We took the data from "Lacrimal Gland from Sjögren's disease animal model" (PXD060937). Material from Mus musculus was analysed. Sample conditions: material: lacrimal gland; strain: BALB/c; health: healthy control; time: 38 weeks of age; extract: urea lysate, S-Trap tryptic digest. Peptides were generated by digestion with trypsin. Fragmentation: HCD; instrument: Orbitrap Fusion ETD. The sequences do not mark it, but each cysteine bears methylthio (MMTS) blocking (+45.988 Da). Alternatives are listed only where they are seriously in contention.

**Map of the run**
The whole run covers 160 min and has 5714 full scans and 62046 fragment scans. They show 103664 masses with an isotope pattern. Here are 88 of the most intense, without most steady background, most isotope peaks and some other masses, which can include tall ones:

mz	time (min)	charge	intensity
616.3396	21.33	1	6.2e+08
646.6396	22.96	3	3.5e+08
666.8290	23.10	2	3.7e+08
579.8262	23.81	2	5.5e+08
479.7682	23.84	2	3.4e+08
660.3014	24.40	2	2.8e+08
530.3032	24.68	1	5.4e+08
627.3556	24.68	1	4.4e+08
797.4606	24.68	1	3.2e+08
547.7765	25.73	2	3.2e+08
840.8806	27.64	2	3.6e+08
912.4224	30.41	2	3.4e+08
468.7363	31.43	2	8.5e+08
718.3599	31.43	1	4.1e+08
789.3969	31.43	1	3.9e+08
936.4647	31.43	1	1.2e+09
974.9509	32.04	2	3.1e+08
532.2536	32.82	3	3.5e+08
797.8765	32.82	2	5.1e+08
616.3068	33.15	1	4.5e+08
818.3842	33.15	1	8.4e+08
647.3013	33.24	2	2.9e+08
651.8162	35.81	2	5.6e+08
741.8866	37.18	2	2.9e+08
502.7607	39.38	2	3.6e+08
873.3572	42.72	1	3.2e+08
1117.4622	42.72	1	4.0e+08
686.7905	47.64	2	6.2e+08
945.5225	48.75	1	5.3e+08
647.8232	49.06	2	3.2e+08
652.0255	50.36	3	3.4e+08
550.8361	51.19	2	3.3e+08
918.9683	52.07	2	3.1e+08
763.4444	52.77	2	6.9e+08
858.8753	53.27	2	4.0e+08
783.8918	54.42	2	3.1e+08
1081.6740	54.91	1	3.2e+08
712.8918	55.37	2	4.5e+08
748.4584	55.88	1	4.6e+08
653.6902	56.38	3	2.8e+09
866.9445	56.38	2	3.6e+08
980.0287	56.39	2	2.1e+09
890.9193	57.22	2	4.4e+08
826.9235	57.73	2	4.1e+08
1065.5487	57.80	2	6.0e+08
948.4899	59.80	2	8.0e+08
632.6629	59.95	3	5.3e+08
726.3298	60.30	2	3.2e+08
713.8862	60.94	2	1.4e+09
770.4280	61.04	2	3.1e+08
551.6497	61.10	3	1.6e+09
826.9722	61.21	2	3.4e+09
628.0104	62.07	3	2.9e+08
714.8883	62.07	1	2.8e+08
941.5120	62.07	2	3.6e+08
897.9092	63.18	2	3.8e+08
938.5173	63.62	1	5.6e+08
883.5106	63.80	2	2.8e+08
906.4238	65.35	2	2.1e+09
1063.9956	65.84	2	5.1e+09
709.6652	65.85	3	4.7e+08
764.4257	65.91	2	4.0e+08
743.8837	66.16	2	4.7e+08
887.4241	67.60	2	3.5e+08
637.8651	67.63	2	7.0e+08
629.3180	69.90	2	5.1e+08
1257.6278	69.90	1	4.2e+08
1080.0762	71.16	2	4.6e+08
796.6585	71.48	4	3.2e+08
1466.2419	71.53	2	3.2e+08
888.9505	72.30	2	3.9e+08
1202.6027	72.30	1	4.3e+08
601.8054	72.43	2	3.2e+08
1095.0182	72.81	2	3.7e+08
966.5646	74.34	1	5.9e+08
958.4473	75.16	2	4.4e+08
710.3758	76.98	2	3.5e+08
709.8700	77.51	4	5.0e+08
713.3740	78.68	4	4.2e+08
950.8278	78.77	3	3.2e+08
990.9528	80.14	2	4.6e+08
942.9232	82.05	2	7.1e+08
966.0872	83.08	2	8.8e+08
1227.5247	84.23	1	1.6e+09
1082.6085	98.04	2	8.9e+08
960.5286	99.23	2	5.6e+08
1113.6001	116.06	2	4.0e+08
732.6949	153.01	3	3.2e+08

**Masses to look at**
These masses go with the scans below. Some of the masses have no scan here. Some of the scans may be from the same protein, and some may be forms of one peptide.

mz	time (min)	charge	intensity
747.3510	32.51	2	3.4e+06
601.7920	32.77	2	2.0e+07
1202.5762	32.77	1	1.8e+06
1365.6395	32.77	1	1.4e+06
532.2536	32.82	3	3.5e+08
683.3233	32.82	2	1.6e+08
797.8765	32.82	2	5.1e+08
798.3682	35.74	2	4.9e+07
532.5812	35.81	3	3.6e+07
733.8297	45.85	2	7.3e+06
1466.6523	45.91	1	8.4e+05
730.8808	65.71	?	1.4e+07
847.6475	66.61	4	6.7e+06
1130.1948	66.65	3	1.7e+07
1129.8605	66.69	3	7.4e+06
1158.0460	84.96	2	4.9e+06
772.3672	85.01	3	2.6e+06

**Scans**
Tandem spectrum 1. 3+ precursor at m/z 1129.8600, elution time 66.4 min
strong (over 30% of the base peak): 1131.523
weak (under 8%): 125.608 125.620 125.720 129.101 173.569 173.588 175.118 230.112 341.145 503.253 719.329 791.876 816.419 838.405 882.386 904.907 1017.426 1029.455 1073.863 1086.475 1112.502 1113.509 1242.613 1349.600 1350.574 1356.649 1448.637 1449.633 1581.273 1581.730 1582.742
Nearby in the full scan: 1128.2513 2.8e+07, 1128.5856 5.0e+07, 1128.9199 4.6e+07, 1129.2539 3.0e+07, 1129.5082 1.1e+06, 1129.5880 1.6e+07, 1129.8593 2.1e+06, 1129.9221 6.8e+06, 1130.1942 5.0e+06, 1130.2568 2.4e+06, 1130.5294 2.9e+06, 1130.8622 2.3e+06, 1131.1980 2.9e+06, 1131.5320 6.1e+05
Possible identities:
  TQYQGDNHYELVKETPENLVFYSENVDR	90%
Protein: Predicted gene 5938 (Gm5938, A2AEN9)
Fragment annotation: {"y1": 175.118, "b2": 230.112, "y4": 503.253, "y6": 719.329, "y7": 882.386, "y8": 1029.455, "b12": 1448.637, "b12+i": 1449.633, "y13": 1581.730, "y13+i": 1582.742}

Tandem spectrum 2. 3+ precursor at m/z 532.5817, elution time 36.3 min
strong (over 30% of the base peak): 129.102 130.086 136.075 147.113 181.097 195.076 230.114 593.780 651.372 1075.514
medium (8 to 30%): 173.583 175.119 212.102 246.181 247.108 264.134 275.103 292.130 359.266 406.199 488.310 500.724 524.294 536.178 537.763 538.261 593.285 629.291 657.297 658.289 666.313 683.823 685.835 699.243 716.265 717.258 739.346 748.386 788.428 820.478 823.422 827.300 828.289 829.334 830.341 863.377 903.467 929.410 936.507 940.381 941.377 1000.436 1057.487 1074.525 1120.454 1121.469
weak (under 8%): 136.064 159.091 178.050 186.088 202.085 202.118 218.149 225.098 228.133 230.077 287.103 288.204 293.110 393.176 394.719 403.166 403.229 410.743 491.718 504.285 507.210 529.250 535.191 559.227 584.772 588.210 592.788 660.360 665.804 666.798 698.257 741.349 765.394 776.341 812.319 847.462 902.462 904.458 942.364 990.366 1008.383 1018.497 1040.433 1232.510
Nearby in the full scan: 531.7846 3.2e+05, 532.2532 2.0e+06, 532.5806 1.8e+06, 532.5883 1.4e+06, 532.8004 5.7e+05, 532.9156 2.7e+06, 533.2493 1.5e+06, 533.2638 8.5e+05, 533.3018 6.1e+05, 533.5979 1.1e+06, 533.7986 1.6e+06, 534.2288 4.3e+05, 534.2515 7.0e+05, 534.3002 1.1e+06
Possible identities:
  TQYQGDN(deam)HYELVK	95%
Protein: Predicted gene 5938 (Gm5938, A2AEN9)
Fragment annotation: {"y1-H2O": 129.102, "y1-NH3": 130.086, "immonium Y": 136.075, "y1": 147.113, "a2": 202.118, "b2-H2O": 212.102, "b2": 230.114, "y2": 246.181, "y3": 359.266, "b3": 393.176, "y6²⁺": 394.719, "YEL internal": 406.199, "y4": 488.310, "y9-H2O²⁺": 529.250, "y9²⁺": 538.261, "y10-H2O²⁺": 593.285, "y10-NH3²⁺": 593.780, "y5": 651.372, "y11²⁺": 683.823, "y12-NH3²⁺": 739.346, "y6": 788.428, "y7": 903.467, "y8": 1018.497, "y9-H2O": 1057.487, "y9": 1075.514}

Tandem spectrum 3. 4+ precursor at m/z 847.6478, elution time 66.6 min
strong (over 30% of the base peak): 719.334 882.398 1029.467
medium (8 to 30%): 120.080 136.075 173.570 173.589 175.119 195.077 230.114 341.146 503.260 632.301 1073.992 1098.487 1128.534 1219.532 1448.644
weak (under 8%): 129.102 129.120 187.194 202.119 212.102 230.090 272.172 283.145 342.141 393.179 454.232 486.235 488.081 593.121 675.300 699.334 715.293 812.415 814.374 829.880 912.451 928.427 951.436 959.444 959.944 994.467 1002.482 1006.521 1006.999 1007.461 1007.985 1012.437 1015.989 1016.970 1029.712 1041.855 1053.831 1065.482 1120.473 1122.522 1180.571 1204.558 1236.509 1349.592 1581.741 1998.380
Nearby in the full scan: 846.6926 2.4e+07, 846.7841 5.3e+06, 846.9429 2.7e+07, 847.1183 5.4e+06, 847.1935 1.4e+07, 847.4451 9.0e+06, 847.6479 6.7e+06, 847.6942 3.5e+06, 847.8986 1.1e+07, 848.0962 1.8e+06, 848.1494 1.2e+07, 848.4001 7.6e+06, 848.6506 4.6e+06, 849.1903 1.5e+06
The same neutral mass as scan 1, in a different charge state and at about the same time. Recurring here: that scan's b2, b12, y1, y4, y6, y7 and y8.
Possible identities:
  TQYQGDNHYELVKETPENLVFYSENVDR	99%
Protein: Predicted gene 5938 (Gm5938, A2AEN9)
Fragment annotation: {"immonium F": 120.080, "immonium Y": 136.075, "y1": 175.119, "a2": 202.119, "b2-H2O": 212.102, "b2": 230.114, "PEN internal": 341.146, "b3": 393.179, "PENL internal": 454.232, "y4-NH3": 486.235, "y4": 503.260, "y5": 632.301, "b11²⁺": 675.300, "y6": 719.334, "y7": 882.398, "y8-NH3": 1012.437, "b17²⁺": 1016.970, "y8": 1029.467, "b18-NH3²⁺": 1065.482, "b18²⁺": 1073.992, "y9": 1128.534, "b10": 1236.509, "b11": 1349.592, "b12": 1448.644}

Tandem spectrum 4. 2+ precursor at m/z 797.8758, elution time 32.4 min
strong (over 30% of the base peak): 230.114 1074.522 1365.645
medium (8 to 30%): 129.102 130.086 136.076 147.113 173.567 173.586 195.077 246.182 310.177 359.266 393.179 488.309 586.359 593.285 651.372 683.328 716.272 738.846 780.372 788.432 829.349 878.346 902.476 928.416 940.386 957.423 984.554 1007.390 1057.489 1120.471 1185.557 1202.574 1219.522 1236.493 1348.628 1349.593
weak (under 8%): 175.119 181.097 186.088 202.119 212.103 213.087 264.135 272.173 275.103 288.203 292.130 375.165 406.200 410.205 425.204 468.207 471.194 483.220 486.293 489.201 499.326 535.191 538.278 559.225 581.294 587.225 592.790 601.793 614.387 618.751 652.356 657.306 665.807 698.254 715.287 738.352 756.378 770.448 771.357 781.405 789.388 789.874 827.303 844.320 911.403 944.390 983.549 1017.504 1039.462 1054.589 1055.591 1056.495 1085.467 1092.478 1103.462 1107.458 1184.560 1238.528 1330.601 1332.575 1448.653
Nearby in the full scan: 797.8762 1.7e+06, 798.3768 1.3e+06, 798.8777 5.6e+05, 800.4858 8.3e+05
Against scan 2, the neutral mass is about 0.99 Da lighter. Shared peaks include scan 2's b2, b3, y1, y2, y3, y4, y5 and y6. Shifted by that mass, divided by the ion's charge: scan 2's y7 to 902.476, y8 to 1017.504, y9 to 1074.522, y11²⁺ to 683.328.
Possible identities:
  TQYQGDNHYELVK	99%
Protein: Predicted gene 5938 (Gm5938, A2AEN9)
Fragment annotation: {"y1-H2O": 129.102, "y1-NH3": 130.086, "immonium Y": 136.076, "y1": 147.113, "QG internal": 186.088, "a2": 202.119, "b2-H2O": 212.103, "b2-NH3": 213.087, "b2": 230.114, "y2": 246.182, "QY-CO internal": 264.135, "QY internal": 292.130, "y3": 359.266, "b3-H2O": 375.165, "b3": 393.179, "YEL internal": 406.200, "y4": 488.309, "y10-H2O²⁺": 592.790, "y10-NH3²⁺": 593.285, "y10²⁺": 601.793, "b10²⁺": 618.751, "y5": 651.372, "y11²⁺": 683.328, "y12-H2O²⁺": 738.352, "y12-NH3²⁺": 738.846, "y6": 788.432, "y7": 902.476, "b8": 944.390, "y8": 1017.504, "y9-NH3": 1057.489, "y9": 1074.522, "b9": 1107.458, "y10-NH3": 1185.557, "y10": 1202.574, "b10": 1236.493, "y11-NH3": 1348.628, "y11": 1365.645, "b12": 1448.653}

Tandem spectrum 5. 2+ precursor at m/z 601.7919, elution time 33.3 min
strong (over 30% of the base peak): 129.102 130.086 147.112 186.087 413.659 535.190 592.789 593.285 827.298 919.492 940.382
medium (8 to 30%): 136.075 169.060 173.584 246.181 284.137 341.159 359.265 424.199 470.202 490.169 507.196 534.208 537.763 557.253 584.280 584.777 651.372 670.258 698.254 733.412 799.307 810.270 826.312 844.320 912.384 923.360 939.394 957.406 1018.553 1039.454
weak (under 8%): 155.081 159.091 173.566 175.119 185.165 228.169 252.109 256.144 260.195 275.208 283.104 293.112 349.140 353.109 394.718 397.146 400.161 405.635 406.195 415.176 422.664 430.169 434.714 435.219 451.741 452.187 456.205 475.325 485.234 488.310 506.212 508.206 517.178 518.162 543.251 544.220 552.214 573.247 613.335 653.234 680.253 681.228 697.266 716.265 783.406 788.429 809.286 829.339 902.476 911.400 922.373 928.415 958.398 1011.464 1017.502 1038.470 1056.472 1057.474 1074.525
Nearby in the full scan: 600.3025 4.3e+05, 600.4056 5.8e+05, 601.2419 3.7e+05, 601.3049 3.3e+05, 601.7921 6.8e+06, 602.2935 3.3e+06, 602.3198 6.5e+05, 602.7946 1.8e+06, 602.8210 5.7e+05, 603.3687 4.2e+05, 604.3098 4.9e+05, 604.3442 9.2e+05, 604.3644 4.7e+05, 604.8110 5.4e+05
Relative to scan 4, this peptide measures about 392.17 Da lighter. The peaks in common include that scan's y2, y3, y4, y5, y6, y7, y8 and y9. Shifted by that mass, divided by the ion's charge: that scan's b8 to 552.214 (b5 here), b10 to 844.320 (b7 here), b10²⁺ to 422.664 (b7²⁺ here), b12 to 1056.472 (b9 here).
Possible identities:
  QGDNHYELVK	99%
Protein: Predicted gene 5938 (Gm5938, A2AEN9)
Fragment annotation: {"y1-H2O": 129.102, "y1-NH3": 130.086, "immonium Y": 136.075, "y1": 147.112, "b2-NH3": 169.060, "b2": 186.087, "y2-H2O": 228.169, "y2": 246.181, "NH internal": 252.109, "b3-H2O": 283.104, "YE internal": 293.112, "b6-H2O²⁺": 349.140, "y3": 359.265, "y6²⁺": 394.718, "b4-H2O": 397.146, "YEL internal": 406.195, "b7-H2O²⁺": 413.659, "b7²⁺": 422.664, "HYE internal": 430.169, "y7²⁺": 451.741, "b8-H2O²⁺": 470.202, "y4": 488.310, "b5-H2O": 534.208, "b5-NH3": 535.190, "y9²⁺": 537.763, "b5": 552.214, "precursor-H2O²⁺": 592.789, "precursor-NH3²⁺": 593.285, "y5": 651.372, "b6-H2O": 697.266, "b6-NH3": 698.254, "y6": 788.429, "b7-H2O": 826.312, "b7-NH3": 827.298, "b7": 844.320, "y7": 902.476, "b8-H2O": 939.394, "b8-NH3": 940.382, "b8": 957.406, "y8": 1017.502, "b9-H2O": 1038.470, "b9-NH3": 1039.454, "b9": 1056.472, "b9+i": 1057.474, "y9": 1074.525}

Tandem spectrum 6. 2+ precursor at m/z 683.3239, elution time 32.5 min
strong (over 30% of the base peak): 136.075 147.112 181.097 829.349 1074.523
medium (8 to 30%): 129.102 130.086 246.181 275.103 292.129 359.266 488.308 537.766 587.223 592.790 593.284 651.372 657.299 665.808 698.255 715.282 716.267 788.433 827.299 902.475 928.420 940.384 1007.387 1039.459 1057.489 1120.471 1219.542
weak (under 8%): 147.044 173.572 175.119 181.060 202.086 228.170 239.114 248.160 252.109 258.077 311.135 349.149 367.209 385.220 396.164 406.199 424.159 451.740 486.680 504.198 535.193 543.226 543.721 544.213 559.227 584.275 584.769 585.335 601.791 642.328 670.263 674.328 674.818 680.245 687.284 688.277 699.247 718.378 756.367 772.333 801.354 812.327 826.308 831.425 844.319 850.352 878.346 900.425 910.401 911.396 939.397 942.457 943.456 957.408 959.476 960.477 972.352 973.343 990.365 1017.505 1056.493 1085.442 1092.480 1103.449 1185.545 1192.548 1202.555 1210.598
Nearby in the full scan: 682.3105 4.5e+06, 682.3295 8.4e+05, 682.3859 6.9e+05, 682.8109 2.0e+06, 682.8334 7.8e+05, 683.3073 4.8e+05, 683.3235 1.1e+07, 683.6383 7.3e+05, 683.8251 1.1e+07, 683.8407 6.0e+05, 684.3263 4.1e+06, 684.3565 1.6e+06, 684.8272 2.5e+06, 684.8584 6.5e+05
Relative to scan 5, this peptide measures about 163.06 Da heavier. Shared peaks include scan 5's y4, y5, y6, y7, y7²⁺, y8, y9 and y9²⁺. Moved by the same mass, divided by the ion's charge: scan 5's b2 to 349.149 (b3 here), b5 to 715.282 (b6 here), b7 to 1007.387 (b8 here), b7²⁺ to 504.198 (b8²⁺ here), b8 to 1120.471 (b9 here).
Possible identities:
  YQGDNHYELVK	99%
Protein: Predicted gene 5938 (Gm5938, A2AEN9)
Fragment annotation: {"y1-H2O": 129.102, "y1-NH3": 130.086, "immonium Y": 136.075, "y1": 147.112, "y2-H2O": 228.170, "y2": 246.181, "NH internal": 252.109, "b2-NH3": 275.103, "b2": 292.129, "b3": 349.149, "y3": 359.266, "YEL internal": 406.199, "GDNH internal": 424.159, "y7²⁺": 451.740, "y4": 488.308, "b8²⁺": 504.198, "y9²⁺": 537.766, "NHYE internal": 544.213, "y10-H2O²⁺": 592.790, "y10-NH3²⁺": 593.284, "y10²⁺": 601.791, "y5": 651.372, "precursor-H2O²⁺": 674.328, "precursor-NH3²⁺": 674.818, "a6": 687.284, "b6-NH3": 698.255, "b6": 715.282, "y6": 788.433, "a7": 850.352, "b7": 878.346, "y7": 902.475, "b8-NH3": 990.365, "b8": 1007.387, "y8": 1017.505, "y9-NH3": 1057.489, "y9": 1074.523, "a9": 1092.480, "b9-NH3": 1103.449, "b9": 1120.471, "y10-NH3": 1185.545, "b10": 1219.542}

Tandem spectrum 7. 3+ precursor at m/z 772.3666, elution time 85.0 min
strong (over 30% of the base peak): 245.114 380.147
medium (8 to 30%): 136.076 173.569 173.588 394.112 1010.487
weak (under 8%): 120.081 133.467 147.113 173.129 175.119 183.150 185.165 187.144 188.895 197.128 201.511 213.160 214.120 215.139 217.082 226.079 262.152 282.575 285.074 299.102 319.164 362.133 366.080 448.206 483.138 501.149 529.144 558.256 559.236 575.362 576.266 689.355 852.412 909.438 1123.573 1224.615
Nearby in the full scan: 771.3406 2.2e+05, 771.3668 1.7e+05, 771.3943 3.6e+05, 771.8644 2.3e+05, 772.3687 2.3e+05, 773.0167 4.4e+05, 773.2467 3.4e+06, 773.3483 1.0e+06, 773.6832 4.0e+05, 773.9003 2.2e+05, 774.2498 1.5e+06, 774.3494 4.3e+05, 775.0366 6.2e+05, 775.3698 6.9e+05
Possible identities:
  VLENGQCSLTTITGYLQEDGK	99%
Protein: Predicted gene 5938 (Gm5938, A2AEN9)
Fragment annotation: {"immonium Y": 136.076, "y1": 147.113, "a2": 185.165, "b2": 213.160, "y3": 319.164, "y4": 448.206, "y5-H2O": 558.256, "y5-NH3": 559.236, "y5": 576.266, "y6": 689.355, "y7": 852.412, "y8": 909.438, "y9": 1010.487, "y10": 1123.573, "y11": 1224.615}

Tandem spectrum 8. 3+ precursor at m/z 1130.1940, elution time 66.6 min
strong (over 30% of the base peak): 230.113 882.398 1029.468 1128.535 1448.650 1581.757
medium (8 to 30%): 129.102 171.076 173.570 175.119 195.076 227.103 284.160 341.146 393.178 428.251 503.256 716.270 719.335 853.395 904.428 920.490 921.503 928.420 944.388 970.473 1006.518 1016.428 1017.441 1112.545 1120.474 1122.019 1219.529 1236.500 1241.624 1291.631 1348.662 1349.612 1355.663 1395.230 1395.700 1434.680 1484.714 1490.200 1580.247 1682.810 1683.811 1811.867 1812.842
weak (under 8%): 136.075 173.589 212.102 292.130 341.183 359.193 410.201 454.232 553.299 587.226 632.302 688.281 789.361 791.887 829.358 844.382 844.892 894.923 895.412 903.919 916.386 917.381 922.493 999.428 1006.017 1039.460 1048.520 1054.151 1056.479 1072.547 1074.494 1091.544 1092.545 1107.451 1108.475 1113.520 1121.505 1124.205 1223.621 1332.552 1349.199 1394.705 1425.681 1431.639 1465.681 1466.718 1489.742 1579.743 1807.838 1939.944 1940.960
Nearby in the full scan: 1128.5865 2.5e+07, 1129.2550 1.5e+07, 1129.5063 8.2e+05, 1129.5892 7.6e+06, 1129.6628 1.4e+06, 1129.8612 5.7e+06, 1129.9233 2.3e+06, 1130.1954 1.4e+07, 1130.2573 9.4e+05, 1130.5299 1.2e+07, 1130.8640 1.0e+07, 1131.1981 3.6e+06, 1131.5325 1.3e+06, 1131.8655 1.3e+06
Possible identities:
  TQYQGDNHYELVKETPENLVFYSENVDR isolated at M+1	99%
Protein: Predicted gene 5938 (Gm5938, A2AEN9)
Fragment annotation: {"immonium Y": 136.075, "y1": 175.119, "b2-H2O": 212.102, "PE internal": 227.103, "b2": 230.113, "QY internal": 292.130, "PEN internal": 341.146, "KET-H2O internal": 341.183, "KET internal": 359.193, "b3": 393.178, "PENL internal": 454.232, "y4": 503.256, "PENLV internal": 553.299, "y5": 632.302, "y6": 719.335, "b14-NH3²⁺": 844.892, "b14²⁺": 853.395, "y7": 882.398, "b15-H2O²⁺": 894.923, "b15-NH3²⁺": 895.412, "b15²⁺": 903.919, "b15²⁺+i": 904.428, "b8": 944.388, "y16²⁺": 970.473, "y8": 1029.468, "b9": 1107.451, "b19-NH3²⁺": 1122.019, "y9": 1128.535, "y10-H2O": 1223.621, "b10": 1236.500, "y10": 1241.624, "b11-NH3": 1332.552, "y11": 1355.663, "y24-NH3²⁺": 1425.681, "b12": 1448.650, "y12": 1484.714, "y26²⁺": 1579.743, "y26²⁺+i": 1580.247, "y13": 1581.757, "y14": 1682.810, "y14+i": 1683.811, "y16": 1939.944, "y16+i": 1940.960}

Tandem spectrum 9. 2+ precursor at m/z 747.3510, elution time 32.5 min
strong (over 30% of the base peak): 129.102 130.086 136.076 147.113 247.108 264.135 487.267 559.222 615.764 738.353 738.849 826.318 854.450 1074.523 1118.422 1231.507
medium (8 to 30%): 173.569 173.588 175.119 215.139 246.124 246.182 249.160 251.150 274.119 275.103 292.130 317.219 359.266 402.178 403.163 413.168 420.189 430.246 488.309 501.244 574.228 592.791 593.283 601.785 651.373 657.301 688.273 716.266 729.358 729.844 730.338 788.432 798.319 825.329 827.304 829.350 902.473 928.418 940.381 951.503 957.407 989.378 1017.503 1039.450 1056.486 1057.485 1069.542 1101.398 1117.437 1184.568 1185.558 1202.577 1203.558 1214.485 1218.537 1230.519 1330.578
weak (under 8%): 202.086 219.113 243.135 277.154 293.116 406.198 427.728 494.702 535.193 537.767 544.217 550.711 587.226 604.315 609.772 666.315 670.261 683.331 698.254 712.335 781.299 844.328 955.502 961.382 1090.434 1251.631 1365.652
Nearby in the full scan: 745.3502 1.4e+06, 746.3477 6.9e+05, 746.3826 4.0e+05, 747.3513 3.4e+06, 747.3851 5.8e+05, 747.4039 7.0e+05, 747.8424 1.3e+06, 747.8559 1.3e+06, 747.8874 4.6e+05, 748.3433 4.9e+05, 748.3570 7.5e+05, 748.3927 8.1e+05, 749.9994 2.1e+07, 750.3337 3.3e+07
Relative to scan 4, this peptide measures about 101.05 Da lighter. Recurring here: scan 4's y5, y6, y7, y8, y9, y10, y11 and y11²⁺. Shifted by that mass: scan 4's b3 to 292.130 (b2 here).
Possible identities:
  QYQGDNHYELVK	99%
Protein: Predicted gene 5938 (Gm5938, A2AEN9)
Fragment annotation: {"y1-H2O": 129.102, "y1-NH3": 130.086, "immonium Y": 136.076, "y1": 147.113, "EL-CO internal": 215.139, "EL internal": 243.135, "y2": 246.182, "a2": 264.135, "b2-H2O": 274.119, "b2-NH3": 275.103, "b2": 292.130, "YE internal": 293.116, "y3": 359.266, "b3-H2O": 402.178, "b3-NH3": 403.163, "YEL internal": 406.198, "b7-H2O²⁺": 413.168, "b3": 420.189, "y4": 488.309, "b8-H2O²⁺": 494.702, "y9²⁺": 537.767, "NHYE internal": 544.217, "b9-H2O²⁺": 559.222, "b5-H2O": 574.228, "y10-H2O²⁺": 592.791, "y10-NH3²⁺": 593.283, "b10-H2O²⁺": 615.764, "y5": 651.373, "y11²⁺": 683.331, "b6-H2O": 688.273, "precursor-H2O²⁺": 738.353, "precursor-NH3²⁺": 738.849, "y6": 788.432, "b7-H2O": 825.329, "b7-NH3": 826.318, "y7": 902.473, "b8-NH3": 989.378, "y8": 1017.503, "y9": 1074.523, "b9-H2O": 1117.437, "b9-NH3": 1118.422, "y10-H2O": 1184.568, "y10-NH3": 1185.558, "y10": 1202.577, "b10-H2O": 1230.519, "b10-NH3": 1231.507, "b11-NH3": 1330.578, "y11": 1365.652}

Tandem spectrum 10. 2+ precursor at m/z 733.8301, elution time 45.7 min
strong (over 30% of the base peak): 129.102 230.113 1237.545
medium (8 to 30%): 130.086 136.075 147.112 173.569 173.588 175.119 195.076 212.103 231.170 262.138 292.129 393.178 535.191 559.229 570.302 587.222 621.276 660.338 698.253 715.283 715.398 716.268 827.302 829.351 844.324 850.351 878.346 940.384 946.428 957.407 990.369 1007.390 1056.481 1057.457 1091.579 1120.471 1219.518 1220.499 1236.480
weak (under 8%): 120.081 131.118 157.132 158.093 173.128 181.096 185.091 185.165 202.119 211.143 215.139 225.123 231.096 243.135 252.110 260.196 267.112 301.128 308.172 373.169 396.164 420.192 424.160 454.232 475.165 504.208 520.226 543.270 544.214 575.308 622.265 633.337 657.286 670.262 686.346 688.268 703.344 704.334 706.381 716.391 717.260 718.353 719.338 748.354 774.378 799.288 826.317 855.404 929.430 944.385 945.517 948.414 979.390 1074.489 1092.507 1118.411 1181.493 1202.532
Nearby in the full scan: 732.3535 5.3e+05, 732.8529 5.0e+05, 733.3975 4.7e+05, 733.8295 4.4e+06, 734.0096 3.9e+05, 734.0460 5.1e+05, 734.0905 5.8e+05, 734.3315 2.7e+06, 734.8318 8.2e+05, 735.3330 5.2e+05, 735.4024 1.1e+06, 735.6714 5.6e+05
Against scan 4, the neutral mass is about 128.09 Da lighter. Recurring here: that scan's b2, b3, b8 and b10. Moved by the same mass: that scan's y3 to 231.170 (y2 here), y6 to 660.338 (y5 here), y7 to 774.378 (y6 here), y9 to 946.428 (y8 here), y10 to 1074.489 (y9 here).
Possible identities:
  TQYQGDNHYELV	99%
Protein: Predicted gene 5938 (Gm5938, A2AEN9)
Fragment annotation: {"immonium Y": 136.075, "a2": 202.119, "b2-H2O": 212.103, "b2": 230.113, "y2": 231.170, "b3": 393.178, "GDNH internal": 424.160, "b4-NH3": 504.208, "NHYE internal": 544.214, "y5": 660.338, "y6": 774.378, "b8": 944.385, "y8": 946.428, "y9-H2O": 1056.481, "y9-NH3": 1057.457, "y9": 1074.489, "b10": 1236.480, "y10": 1237.545}

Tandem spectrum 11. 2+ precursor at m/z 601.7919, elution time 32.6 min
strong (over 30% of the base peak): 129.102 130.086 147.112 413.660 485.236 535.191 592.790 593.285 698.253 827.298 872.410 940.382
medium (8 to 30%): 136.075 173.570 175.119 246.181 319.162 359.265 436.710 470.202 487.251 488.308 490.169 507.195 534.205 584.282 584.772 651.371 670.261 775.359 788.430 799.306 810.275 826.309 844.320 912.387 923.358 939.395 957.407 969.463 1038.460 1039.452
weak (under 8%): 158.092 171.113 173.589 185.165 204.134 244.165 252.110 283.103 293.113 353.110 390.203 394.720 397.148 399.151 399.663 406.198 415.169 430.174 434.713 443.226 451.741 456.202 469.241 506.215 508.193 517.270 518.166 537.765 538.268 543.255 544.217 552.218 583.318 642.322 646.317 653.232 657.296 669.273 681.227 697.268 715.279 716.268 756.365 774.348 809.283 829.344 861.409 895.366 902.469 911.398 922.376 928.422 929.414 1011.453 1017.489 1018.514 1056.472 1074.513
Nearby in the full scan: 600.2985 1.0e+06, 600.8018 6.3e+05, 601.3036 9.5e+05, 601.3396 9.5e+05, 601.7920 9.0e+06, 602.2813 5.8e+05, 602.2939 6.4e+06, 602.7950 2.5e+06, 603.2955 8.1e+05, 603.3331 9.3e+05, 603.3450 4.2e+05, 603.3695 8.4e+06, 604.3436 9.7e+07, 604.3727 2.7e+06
Same precursor as scan 5. The peaks in common include that scan's y5, y6, y6²⁺, y7, y7²⁺, y8, y9 and y9²⁺.
Possible identities:
  QGDNHYELVK	99%
Protein: Predicted gene 5938 (Gm5938, A2AEN9)
Fragment annotation: {"y1-H2O": 129.102, "y1-NH3": 130.086, "immonium Y": 136.075, "y1": 147.112, "a2": 158.092, "y2": 246.181, "NH internal": 252.110, "b3-H2O": 283.103, "YE internal": 293.113, "y3": 359.265, "y6²⁺": 394.720, "b4-H2O": 397.148, "YEL internal": 406.198, "b7-H2O²⁺": 413.660, "NHY internal": 415.169, "HYE internal": 430.174, "y7-NH3²⁺": 443.226, "y7²⁺": 451.741, "b8-H2O²⁺": 470.202, "y4": 488.308, "b5-H2O": 534.205, "b5-NH3": 535.191, "y9²⁺": 537.765, "y9²⁺+i": 538.268, "HYEL internal": 543.255, "NHYE internal": 544.217, "b5": 552.218, "precursor-H2O²⁺": 592.790, "precursor-NH3²⁺": 593.285, "y5": 651.371, "b6-H2O": 697.268, "b6-NH3": 698.253, "b6": 715.279, "y6": 788.430, "b7-H2O": 826.309, "b7-NH3": 827.298, "b7": 844.320, "y7": 902.469, "a8": 929.414, "b8-H2O": 939.395, "b8-NH3": 940.382, "b8": 957.407, "y8": 1017.489, "b9-H2O": 1038.460, "b9-NH3": 1039.452, "b9": 1056.472, "y9": 1074.513}

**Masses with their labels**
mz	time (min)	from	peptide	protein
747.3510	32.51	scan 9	QYQGDNHYELVK	Predicted gene 5938 (A2AEN9)
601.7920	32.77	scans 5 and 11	QGDNHYELVK	Predicted gene 5938 (A2AEN9)
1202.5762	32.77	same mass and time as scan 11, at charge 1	QGDNHYELVK	Predicted gene 5938 (A2AEN9)
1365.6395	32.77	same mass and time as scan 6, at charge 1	YQGDNHYELVK	Predicted gene 5938 (A2AEN9)
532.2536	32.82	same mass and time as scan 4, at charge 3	TQYQGDNHYELVK	Predicted gene 5938 (A2AEN9)
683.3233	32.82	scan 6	YQGDNHYELVK	Predicted gene 5938 (A2AEN9)
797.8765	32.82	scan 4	TQYQGDNHYELVK	Predicted gene 5938 (A2AEN9)
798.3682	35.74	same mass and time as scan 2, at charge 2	TQYQGDN(deam)HYELVK	Predicted gene 5938 (A2AEN9)
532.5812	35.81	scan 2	TQYQGDN(deam)HYELVK	Predicted gene 5938 (A2AEN9)
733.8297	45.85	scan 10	TQYQGDNHYELV	Predicted gene 5938 (A2AEN9)
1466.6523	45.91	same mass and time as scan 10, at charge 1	TQYQGDNHYELV	Predicted gene 5938 (A2AEN9)
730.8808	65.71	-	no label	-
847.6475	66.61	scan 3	TQYQGDNHYELVKETPENLVFYSENVDR	Predicted gene 5938 (A2AEN9)
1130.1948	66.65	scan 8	TQYQGDNHYELVKETPENLVFYSENVDR isolated at M+1	Predicted gene 5938 (A2AEN9)
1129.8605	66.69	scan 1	TQYQGDNHYELVKETPENLVFYSENVDR	Predicted gene 5938 (A2AEN9)
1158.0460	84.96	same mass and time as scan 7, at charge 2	VLENGQCSLTTITGYLQEDGK	Predicted gene 5938 (A2AEN9)
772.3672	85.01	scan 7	VLENGQCSLTTITGYLQEDGK	Predicted gene 5938 (A2AEN9)

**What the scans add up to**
- Scans 1, 2, 3, 4, 5, 6, 7, 8, 9, 10 and 11: 7 peptides of Predicted gene 5938 (Gm5938, A2AEN9). These scans cover residues 63-83 and 87-114 of its 163 residues.